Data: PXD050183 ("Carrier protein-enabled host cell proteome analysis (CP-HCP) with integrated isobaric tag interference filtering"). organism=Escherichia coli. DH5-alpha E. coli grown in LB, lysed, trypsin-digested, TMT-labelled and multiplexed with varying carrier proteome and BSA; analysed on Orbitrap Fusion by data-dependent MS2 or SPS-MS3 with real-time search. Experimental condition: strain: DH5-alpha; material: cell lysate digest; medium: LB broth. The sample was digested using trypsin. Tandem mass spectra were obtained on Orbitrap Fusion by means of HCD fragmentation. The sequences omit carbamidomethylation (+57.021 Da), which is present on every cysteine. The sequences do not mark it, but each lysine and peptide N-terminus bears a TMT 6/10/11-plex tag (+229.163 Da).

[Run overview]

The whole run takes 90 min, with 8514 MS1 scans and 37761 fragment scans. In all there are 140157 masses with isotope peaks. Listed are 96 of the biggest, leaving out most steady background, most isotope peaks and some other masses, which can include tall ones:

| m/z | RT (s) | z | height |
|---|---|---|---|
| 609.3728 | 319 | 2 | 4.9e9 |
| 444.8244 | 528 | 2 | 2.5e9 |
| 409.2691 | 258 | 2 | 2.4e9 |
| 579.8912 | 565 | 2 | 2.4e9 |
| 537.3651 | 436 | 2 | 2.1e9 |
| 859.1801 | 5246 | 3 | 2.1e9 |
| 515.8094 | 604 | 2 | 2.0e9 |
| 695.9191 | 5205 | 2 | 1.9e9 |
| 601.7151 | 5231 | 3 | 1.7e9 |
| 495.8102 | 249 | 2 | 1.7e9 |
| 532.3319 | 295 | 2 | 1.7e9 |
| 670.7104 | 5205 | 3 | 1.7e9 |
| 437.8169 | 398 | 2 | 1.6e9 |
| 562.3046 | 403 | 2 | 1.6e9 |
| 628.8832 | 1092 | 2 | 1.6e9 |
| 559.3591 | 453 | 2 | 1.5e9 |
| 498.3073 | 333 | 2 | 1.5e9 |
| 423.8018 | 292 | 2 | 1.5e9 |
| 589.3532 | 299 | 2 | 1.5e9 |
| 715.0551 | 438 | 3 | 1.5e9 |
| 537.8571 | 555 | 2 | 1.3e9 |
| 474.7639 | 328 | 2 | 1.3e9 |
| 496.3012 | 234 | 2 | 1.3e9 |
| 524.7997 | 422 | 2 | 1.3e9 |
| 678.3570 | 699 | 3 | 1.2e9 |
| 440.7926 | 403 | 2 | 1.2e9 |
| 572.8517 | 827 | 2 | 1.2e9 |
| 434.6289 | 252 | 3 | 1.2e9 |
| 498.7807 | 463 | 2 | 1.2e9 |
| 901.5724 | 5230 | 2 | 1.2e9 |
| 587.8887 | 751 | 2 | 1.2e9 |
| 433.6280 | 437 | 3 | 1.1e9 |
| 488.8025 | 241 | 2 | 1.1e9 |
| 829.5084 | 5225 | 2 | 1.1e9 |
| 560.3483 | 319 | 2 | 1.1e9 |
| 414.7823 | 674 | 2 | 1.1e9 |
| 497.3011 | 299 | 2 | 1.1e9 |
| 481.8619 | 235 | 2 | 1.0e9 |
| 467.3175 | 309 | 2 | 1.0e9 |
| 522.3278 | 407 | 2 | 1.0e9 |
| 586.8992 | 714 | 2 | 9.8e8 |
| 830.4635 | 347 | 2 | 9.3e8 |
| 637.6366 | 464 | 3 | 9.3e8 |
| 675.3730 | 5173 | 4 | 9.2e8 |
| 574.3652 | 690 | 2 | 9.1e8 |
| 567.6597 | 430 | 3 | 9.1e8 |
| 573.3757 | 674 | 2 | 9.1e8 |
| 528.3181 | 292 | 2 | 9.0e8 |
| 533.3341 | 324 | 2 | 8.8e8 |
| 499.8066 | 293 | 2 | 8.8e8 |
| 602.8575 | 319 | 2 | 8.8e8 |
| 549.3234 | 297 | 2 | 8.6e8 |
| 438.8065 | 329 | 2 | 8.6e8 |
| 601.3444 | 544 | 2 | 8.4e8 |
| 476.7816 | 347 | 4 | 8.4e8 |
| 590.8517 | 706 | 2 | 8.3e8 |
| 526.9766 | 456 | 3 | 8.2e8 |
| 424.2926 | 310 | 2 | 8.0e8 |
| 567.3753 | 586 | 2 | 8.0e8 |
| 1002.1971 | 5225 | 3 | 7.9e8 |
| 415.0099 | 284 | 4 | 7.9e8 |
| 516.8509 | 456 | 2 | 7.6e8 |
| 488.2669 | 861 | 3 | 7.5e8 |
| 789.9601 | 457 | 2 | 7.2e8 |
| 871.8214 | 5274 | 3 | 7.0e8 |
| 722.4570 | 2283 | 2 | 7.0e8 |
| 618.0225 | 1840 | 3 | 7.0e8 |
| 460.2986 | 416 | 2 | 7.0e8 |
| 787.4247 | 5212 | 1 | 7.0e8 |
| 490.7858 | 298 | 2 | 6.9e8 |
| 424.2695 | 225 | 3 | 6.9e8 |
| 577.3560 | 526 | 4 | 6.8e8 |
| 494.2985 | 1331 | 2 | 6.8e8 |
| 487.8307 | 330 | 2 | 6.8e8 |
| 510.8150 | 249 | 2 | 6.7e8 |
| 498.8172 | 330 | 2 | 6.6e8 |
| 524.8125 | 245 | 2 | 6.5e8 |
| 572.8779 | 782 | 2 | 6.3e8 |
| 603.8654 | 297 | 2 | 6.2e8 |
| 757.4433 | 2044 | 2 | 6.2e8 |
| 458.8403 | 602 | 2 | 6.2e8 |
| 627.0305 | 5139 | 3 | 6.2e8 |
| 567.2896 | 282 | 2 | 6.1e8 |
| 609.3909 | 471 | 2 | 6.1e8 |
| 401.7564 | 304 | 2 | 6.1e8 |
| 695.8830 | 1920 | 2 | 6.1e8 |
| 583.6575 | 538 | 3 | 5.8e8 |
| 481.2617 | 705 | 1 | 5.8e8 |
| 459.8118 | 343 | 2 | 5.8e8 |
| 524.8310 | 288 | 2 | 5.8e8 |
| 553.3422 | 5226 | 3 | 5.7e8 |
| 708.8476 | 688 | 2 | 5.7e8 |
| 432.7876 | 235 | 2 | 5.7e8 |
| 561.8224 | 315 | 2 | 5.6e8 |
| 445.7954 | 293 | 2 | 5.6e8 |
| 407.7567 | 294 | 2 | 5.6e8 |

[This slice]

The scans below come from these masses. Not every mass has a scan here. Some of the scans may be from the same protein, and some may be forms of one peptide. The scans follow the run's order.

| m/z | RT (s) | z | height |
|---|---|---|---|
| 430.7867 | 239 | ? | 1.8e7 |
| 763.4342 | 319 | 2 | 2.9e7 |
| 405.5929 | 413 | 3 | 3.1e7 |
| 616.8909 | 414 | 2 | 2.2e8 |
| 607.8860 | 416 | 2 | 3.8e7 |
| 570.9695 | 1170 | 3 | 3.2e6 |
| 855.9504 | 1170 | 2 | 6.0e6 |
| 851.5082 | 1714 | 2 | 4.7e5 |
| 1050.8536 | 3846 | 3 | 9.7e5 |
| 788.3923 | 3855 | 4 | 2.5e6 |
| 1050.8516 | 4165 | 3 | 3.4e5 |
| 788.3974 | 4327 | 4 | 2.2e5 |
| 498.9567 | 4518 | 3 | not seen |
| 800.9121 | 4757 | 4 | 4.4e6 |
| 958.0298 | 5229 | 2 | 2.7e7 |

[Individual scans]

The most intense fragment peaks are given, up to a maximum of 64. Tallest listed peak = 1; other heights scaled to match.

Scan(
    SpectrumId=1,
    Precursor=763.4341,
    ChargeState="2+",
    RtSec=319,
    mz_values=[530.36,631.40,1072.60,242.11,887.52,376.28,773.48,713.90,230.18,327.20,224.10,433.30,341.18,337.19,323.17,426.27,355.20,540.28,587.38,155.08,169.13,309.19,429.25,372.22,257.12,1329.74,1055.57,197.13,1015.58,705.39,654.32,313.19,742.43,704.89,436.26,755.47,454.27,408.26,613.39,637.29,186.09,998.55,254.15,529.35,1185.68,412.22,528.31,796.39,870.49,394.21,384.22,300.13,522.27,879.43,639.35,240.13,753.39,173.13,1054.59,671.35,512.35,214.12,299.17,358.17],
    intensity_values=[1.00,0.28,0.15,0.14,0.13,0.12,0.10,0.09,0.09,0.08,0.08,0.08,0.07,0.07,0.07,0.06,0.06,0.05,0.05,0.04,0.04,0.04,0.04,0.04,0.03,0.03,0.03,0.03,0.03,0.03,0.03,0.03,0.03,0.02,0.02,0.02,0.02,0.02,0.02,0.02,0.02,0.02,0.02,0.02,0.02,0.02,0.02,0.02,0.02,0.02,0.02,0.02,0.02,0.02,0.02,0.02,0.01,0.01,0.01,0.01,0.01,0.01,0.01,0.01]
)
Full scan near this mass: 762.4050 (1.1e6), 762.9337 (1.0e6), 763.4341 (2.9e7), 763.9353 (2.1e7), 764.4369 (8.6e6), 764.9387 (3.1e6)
Match: not identified

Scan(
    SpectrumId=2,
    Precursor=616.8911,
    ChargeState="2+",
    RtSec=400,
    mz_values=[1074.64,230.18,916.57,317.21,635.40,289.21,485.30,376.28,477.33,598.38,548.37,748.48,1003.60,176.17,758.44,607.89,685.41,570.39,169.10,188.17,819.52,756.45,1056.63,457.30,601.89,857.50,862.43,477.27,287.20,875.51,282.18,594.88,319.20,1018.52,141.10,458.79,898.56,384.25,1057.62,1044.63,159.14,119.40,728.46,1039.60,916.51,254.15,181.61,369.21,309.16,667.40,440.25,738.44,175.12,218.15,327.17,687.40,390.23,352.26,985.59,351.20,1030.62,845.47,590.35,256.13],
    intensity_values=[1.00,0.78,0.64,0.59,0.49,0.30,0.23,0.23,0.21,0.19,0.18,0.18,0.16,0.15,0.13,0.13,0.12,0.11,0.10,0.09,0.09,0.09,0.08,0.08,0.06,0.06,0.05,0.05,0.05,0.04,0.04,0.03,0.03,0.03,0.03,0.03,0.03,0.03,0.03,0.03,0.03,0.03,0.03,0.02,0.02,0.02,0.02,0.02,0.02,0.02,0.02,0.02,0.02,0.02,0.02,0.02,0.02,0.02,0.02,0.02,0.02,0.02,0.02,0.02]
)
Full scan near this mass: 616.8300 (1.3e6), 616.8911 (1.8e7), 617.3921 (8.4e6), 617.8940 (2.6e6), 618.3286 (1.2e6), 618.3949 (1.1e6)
Match: SPAISATK, confident, 99%
Labelled peaks: 916.57: y(7), 317.21: b(1), 635.40: y(4), 289.21: a(1), 485.30: b(3), 376.28: y(1), 477.33: y(2), 598.38: b(4), 548.37: y(3), 748.48: y(5), 607.89: p-H2O(2+), 685.41: b(5), 570.39: a(4), 169.10: int PA, 819.52: y(6), 756.45: b(6), 457.30: a(3), 857.50: b(7), 282.18: int PAI, 141.10: int PA-CO, 458.79: y(7)(2+), 898.56: y(7)-H2O, 728.46: a(6), 667.40: b(5)-H2O, 738.44: b(6)-H2O

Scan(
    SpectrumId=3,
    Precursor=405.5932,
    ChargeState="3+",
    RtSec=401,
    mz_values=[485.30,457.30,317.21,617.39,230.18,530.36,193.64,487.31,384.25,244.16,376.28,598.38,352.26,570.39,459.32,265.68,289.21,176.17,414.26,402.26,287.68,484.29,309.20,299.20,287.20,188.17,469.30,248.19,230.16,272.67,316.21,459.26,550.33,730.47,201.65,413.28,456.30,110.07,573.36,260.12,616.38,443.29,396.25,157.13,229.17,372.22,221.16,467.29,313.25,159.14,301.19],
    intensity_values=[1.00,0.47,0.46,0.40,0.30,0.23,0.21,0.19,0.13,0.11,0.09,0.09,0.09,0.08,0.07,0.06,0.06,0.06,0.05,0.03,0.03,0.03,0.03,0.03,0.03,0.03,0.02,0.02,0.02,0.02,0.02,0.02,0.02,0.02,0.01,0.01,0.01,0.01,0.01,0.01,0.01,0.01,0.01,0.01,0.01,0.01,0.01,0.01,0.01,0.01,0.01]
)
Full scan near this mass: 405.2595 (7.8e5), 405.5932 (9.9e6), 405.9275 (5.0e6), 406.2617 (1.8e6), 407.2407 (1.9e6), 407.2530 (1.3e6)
Compared with scan 2, this peptide measures about 18.01 Da lighter. Recurring here: scan 2's b(1), b(3), b(4) and y(1). Shifted by that mass: that scan's y(2) to 459.32, y(3) to 530.36, y(4) to 617.39, y(5) to 730.47.
Match: SPAISAT(-18.01)K, fairly confident, 90%
Labelled peaks: 485.30: b(3), 457.30: a(3), 317.21: b(1), 617.39: y(4), 530.36: y(3), 376.28: y(1), 598.38: b(4), 570.39: a(4), 459.32: y(2), 265.68: y(3)(2+), 289.21: a(1), 414.26: b(2), 309.20: y(4)(2+), 230.16: y(2)(2+), 730.47: y(5), 396.25: b(2)-H2O, 221.16: y(2)-H2O(2+), 467.29: b(3)-H2O

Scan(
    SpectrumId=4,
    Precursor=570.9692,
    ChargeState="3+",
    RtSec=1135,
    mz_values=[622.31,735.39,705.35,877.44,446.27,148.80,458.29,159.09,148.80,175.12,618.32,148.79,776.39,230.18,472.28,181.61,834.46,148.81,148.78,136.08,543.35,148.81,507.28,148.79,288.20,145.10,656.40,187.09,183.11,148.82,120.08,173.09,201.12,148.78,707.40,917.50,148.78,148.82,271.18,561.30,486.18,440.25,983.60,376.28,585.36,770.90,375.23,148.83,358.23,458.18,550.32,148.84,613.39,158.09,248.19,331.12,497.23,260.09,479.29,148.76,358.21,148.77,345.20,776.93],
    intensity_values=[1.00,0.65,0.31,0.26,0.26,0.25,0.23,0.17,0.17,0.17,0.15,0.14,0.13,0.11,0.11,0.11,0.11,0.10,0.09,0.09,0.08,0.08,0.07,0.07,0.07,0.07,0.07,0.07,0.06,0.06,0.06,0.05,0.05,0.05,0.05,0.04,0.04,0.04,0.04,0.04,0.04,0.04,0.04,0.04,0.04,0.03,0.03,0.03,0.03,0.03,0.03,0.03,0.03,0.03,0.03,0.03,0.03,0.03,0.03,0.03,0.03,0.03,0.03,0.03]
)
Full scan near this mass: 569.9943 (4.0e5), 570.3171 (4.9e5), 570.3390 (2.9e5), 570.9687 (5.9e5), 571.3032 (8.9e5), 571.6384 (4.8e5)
Match: GGYDLVTASGDASLR, confident, 99%
Labelled peaks: 622.31: b(4), 735.39: b(5), 705.35: y(7), 877.44: y(9), 446.27: y(4), 175.12: y(1), 618.32: y(6), 776.39: y(8), 834.46: b(6), 136.08: imm(Y), 288.20: y(2), 145.10: int TA-CO, 183.11: int VT-H2O, 173.09: int TA, 201.12: int VT, 917.50: b(7)-H2O, 271.18: y(2)-NH3, 561.30: y(5), 375.23: y(3), 158.09: y(1)-NH3, 331.12: int ASGD, 260.09: int SGD, 358.21: y(3)-NH3

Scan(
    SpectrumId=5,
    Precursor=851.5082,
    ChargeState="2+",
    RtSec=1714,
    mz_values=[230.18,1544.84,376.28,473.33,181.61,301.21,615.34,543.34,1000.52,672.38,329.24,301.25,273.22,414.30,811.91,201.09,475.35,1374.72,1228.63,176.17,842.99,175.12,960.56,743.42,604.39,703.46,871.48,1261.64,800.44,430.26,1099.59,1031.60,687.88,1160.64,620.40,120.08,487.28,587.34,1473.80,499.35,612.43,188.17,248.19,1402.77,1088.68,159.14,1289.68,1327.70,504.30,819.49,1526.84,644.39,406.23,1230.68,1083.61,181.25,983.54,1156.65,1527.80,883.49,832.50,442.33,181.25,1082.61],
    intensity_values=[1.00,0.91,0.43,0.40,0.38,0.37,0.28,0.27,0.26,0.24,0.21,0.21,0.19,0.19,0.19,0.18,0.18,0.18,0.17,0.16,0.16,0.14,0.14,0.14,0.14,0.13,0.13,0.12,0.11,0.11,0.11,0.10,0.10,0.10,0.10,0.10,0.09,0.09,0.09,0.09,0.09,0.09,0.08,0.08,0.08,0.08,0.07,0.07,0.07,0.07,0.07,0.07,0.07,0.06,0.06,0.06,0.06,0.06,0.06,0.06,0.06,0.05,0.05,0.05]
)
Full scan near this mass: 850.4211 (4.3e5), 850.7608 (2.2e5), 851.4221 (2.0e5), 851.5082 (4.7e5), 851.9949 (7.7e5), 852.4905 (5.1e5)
Match: AEGQPVATVFPK, confident, 99%
Labelled peaks: 376.28: y(1), 473.33: y(2), 301.21: b(1), 615.34: b(4), 273.22: a(1), 842.99: p-NH3(2+), 430.26: b(2), 620.40: y(3), 120.08: imm(F), 487.28: b(3), 587.34: a(4), 1083.61: b(9) 13C, 983.54: b(8), 1082.61: b(9)
Probably mixed in: ALEEAGAEVEVK, charge 2, m/z 851.99; its peaks: 414.30: b(2), 475.35: y(2), 543.34: b(3), 604.39: y(3), 672.38: b(4), 703.46: y(4), 743.42: b(5), 800.44: b(6), 832.50: y(5), 871.48: b(7), 960.56: y(7), 1000.52: b(8), 1031.60: y(8), 1327.70: b(11), 1402.77: y(11)

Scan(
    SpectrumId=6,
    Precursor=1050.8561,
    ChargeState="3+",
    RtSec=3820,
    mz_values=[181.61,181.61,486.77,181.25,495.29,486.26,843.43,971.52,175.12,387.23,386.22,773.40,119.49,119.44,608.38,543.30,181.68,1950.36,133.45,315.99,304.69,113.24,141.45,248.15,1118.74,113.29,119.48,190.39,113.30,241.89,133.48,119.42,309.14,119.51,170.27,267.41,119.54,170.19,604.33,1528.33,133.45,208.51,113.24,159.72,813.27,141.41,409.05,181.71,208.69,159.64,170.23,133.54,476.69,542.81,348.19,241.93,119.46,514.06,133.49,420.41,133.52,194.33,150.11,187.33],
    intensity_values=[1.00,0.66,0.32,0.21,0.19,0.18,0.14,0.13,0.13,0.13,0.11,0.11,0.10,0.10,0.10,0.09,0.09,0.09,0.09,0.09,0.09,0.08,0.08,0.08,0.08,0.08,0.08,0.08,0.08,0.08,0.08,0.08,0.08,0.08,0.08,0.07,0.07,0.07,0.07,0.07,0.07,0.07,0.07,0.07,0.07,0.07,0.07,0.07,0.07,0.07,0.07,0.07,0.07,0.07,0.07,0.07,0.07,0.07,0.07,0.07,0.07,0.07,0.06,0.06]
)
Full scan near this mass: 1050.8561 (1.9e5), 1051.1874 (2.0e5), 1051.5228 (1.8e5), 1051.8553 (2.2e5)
Match: GAHIYAEIVGYGATSDGADMVAPSGEGAVR, tentative, 60%
Labelled peaks: 495.29: b(3), 486.26: b(7)(2+), 843.43: y(9), 971.52: b(7), 175.12: y(1), 386.22: b(5)(2+), 608.38: b(4), 543.30: b(8)(2+) 13C, 304.69: b(4)(2+), 248.15: b(3)(2+), 542.81: b(8)(2+)

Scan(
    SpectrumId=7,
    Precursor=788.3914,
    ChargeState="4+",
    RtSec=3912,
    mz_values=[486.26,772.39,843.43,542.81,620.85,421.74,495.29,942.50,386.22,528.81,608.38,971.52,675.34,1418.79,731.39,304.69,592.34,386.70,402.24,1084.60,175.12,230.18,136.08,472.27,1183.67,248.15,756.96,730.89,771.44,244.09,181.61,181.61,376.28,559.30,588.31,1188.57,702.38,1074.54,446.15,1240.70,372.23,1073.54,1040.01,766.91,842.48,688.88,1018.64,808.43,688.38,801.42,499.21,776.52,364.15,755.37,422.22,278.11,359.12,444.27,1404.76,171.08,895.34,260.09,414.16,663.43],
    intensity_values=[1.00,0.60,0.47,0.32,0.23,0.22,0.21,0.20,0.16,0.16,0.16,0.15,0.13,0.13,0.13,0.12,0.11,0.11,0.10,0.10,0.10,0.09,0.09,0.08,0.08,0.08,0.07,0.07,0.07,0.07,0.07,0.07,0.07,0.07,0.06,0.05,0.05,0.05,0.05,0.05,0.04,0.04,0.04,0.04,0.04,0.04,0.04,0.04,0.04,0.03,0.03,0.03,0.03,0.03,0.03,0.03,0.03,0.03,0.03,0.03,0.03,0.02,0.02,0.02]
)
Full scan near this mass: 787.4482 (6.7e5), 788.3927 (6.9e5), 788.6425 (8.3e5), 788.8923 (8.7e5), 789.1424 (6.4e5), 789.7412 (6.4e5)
Match: GAHIYAEIVGYGATSDGADMVAPSGEGAVR, confident, 99%
Labelled peaks: 486.26: b(7)(2+), 772.39: y(8), 843.43: y(9), 542.81: b(8)(2+), 620.85: b(10)(2+), 421.74: b(6)(2+), 495.29: b(3), 942.50: y(10), 386.22: b(5)(2+), 608.38: b(4), 971.52: b(7), 675.34: y(7), 304.69: b(4)(2+), 592.34: b(9)(2+), 386.70: y(8)(2+), 402.24: y(4), 1084.60: b(8), 175.12: y(1), 136.08: imm(Y), 1183.67: b(9), 248.15: b(3)(2+), 730.89: b(12)(2+), 771.44: b(5), 244.09: int DGA, 588.31: y(6), 1188.57: y(12), 702.38: b(11)(2+), 1074.54: y(11) 13C, 1240.70: b(10), 1073.54: y(11), 842.48: b(6), 499.21: int PSGEGA, 364.15: int YAE, 755.37: y(8)-NH3, 422.22: y(9)(2+), 278.11: int GYG, 359.12: int DGAD, 260.09: int SDG

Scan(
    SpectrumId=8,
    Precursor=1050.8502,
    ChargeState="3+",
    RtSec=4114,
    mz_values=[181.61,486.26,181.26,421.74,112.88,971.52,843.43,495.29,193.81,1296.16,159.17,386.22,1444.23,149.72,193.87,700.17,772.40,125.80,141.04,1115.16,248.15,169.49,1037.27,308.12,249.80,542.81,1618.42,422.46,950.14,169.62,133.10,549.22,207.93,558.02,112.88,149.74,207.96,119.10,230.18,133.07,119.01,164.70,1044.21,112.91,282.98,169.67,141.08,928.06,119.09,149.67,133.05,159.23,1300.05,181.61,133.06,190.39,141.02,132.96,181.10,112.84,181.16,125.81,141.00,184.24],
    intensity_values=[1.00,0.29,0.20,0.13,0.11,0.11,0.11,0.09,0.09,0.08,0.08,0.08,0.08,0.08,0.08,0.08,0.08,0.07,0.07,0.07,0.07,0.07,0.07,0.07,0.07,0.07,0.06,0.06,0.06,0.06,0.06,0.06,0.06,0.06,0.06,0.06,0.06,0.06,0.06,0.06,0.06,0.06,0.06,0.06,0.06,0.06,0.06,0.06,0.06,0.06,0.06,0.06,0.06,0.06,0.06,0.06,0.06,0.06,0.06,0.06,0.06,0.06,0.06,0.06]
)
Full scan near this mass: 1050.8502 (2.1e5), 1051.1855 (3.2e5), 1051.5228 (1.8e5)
Same neutral mass as scan 7, at another charge, but 3 min later. The peaks in common include scan 7's b(3)(2+), b(5)(2+), b(6)(2+), b(7), b(7)(2+), b(8)(2+), y(8) and y(9).
Match: GAHIYAEIVGYGATSDGADMVAPSGEGAVR, tentative, 60%
Labelled peaks: 486.26: b(7)(2+), 421.74: b(6)(2+), 971.52: b(7), 843.43: y(9), 495.29: b(3), 386.22: b(5)(2+), 772.40: y(8), 248.15: b(3)(2+), 542.81: b(8)(2+)

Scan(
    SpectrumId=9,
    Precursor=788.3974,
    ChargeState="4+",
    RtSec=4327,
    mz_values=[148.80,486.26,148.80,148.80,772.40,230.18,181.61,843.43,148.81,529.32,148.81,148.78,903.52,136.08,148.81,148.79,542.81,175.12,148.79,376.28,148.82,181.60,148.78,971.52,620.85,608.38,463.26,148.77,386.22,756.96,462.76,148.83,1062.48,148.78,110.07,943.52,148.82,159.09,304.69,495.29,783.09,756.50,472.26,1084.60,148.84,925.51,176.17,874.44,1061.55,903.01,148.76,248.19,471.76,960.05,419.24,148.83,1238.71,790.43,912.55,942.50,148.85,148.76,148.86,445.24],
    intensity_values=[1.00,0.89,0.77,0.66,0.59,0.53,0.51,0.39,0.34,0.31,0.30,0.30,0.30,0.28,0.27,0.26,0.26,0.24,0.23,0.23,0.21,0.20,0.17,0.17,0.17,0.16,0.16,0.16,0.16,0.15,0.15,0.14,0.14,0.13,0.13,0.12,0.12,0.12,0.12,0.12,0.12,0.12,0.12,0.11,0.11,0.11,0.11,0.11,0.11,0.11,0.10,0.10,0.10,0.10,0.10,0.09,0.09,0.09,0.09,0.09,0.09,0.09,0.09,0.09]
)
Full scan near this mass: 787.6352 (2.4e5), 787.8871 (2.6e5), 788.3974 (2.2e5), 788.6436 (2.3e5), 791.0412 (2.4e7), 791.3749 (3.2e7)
Same precursor as scan 7, but 7 min later. The peaks in common include that scan's b(7)(2+), b(8), b(8)(2+), b(10)(2+), y(1), y(8), y(9) and y(10).
Match: GAHIYAEIVGYGATSDGADMVAPSGEGAVR, fairly confident, 90%
Labelled peaks: 486.26: b(7)(2+), 772.40: y(8), 843.43: y(9), 136.08: imm(Y), 542.81: b(8)(2+), 175.12: y(1), 971.52: b(7), 620.85: b(10)(2+), 608.38: b(4), 463.26: y(10)-H2O(2+) 13C, 386.22: b(5)(2+), 462.76: y(10)-H2O(2+), 110.07: imm(H), 304.69: b(4)(2+), 495.29: b(3), 472.26: y(10)(2+) 13C, 1084.60: b(8), 471.76: y(10)(2+), 942.50: y(10)

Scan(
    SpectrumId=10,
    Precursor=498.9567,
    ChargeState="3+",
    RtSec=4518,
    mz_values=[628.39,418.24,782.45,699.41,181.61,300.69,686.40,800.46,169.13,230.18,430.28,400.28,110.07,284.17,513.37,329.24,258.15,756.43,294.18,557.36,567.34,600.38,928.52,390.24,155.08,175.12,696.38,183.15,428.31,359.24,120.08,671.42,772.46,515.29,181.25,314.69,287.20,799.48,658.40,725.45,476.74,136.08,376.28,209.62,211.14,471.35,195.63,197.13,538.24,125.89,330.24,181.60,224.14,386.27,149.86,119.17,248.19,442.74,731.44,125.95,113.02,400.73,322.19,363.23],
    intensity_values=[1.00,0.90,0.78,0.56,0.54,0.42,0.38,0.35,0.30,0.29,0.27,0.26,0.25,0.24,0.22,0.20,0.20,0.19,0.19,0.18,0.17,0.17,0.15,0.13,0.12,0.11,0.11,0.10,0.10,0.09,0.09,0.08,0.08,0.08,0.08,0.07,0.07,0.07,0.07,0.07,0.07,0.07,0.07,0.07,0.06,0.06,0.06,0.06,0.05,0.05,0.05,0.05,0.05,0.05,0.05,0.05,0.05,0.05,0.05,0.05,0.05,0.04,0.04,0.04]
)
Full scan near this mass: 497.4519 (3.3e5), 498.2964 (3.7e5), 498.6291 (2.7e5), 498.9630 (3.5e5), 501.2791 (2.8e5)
Match: VVEELEHALAR, confident, 99%
Labelled peaks: 686.40: b(4), 430.28: y(4), 110.07: imm(H), 284.17: y(5)(2+), 329.24: b(1), 557.36: b(3), 567.34: y(5), 928.52: b(6), 175.12: y(1), 696.38: y(6), 428.31: b(2), 359.24: y(3), 799.48: b(5), 658.40: a(4), 322.19: int HAL

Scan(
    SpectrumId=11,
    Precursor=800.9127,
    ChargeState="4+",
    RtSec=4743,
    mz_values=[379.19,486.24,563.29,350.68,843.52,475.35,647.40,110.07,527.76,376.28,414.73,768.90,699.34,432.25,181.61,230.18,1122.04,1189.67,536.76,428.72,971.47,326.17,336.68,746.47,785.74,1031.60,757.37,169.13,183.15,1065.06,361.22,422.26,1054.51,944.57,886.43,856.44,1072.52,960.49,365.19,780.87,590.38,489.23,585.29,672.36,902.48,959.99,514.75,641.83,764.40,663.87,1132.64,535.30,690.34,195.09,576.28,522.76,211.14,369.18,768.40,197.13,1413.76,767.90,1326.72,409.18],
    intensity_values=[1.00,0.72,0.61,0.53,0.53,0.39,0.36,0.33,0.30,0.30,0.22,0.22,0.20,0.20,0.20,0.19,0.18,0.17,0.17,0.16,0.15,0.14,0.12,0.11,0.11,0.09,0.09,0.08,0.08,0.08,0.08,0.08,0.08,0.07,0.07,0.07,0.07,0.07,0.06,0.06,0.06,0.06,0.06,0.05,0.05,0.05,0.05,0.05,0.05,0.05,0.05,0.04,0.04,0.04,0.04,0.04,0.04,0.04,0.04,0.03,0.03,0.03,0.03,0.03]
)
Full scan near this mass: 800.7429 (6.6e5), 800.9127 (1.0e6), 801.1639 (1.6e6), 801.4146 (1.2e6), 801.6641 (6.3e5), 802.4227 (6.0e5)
Match: MAMHGVDTPIDYLNSHGTSTPVGDVK, confident, 99%
Labelled peaks: 379.19: b(5)(2+), 486.24: b(7)(2+), 563.29: b(3), 350.68: b(4)(2+), 843.52: y(6), 475.35: y(2), 647.40: y(4), 110.07: imm(H), 527.76: b(8)-H2O(2+), 376.28: y(1), 699.34: b(11)(2+), 432.25: b(2), 1189.67: y(10), 536.76: b(8)(2+), 428.72: b(6)(2+), 971.47: b(7), 326.17: int PID, 746.47: y(5), 1031.60: y(8), 757.37: b(5), 169.13: int PV-CO, 183.15: int PI-CO, 1065.06: y(18)(2+), 361.22: b(1), 422.26: y(6)(2+), 1054.51: b(8)-H2O, 944.57: y(7), 856.44: b(6), 1072.52: b(8), 960.49: y(16)(2+) 13C, 780.87: b(12)(2+), 590.38: y(3), 489.23: int PIDY, 585.29: b(9)(2+), 902.48: y(15)(2+), 959.99: y(16)(2+), 641.83: b(10)(2+), 764.40: y(13)(2+), 663.87: y(11)(2+), 1132.64: y(9), 535.30: a(3), 690.34: b(17)(3+), 195.09: int HG, 576.28: b(9)-H2O(2+), 211.14: int PI, 369.18: int PVGD, 197.13: int PV, 1413.76: y(12), 1326.72: y(11), 409.18: int HGVD

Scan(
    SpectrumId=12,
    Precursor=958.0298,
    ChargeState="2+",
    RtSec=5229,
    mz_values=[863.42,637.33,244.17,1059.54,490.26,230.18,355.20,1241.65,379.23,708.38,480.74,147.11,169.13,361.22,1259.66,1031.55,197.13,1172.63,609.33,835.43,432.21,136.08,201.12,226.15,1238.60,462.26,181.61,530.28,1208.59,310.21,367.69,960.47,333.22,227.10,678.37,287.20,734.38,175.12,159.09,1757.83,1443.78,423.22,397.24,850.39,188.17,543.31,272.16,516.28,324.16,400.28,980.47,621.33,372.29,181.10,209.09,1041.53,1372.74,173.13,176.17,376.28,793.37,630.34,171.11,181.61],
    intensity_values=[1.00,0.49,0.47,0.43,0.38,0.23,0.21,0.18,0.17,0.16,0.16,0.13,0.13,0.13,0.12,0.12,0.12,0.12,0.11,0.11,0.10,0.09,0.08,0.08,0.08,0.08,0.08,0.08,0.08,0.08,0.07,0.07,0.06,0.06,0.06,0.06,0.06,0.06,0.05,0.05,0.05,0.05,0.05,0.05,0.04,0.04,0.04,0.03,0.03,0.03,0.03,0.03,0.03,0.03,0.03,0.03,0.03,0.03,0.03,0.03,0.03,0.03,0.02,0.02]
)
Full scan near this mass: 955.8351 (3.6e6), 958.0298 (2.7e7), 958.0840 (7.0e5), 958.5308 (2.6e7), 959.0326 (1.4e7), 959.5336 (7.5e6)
Match: unassigned

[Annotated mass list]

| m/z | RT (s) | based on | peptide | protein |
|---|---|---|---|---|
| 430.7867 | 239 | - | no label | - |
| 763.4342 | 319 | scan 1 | no label | - |
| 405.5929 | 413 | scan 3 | SPAISAT(-18.01)K | fabB |
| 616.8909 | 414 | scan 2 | SPAISATK | fabB |
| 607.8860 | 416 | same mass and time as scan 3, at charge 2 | SPAISAT(-18.01)K | fabB |
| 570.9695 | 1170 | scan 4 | GGYDLVTASGDASLR | ydcS |
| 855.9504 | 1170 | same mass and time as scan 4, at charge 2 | GGYDLVTASGDASLR | ydcS |
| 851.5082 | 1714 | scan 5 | AEGQPVATVFPK | ydcS |
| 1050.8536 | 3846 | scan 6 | GAHIYAEIVGYGATSDGADMVAPSGEGAVR (uncertain) | fabB, if the peptide is right |
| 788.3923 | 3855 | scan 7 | GAHIYAEIVGYGATSDGADMVAPSGEGAVR | fabB |
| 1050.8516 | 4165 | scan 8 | GAHIYAEIVGYGATSDGADMVAPSGEGAVR (uncertain) | fabB, if the peptide is right |
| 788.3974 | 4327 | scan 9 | GAHIYAEIVGYGATSDGADMVAPSGEGAVR | fabB |
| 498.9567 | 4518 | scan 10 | VVEELEHALAR | fabB |
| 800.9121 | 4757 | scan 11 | MAMHGVDTPIDYLNSHGTSTPVGDVK | fabB |
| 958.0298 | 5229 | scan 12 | no label | - |

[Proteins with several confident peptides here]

- Scans 2, 3, 7, 9, 10 and 11: 4 peptides of 3-oxoacyl-[acyl-carrier-protein] synthase 1 (fabB, P0A953). These scans cover residues 239-279, 283-308 and 321-328 of its 406 residues. Scans 6 and 8 may belong here too.
- Scans 4 and 5: 2 peptides of Bifunctional polyhydroxybutyrate synthase / ABC transporter periplasmic binding protein (ydcS, P76108). These scans cover residues 86-100 and 266-277 of its 381 residues.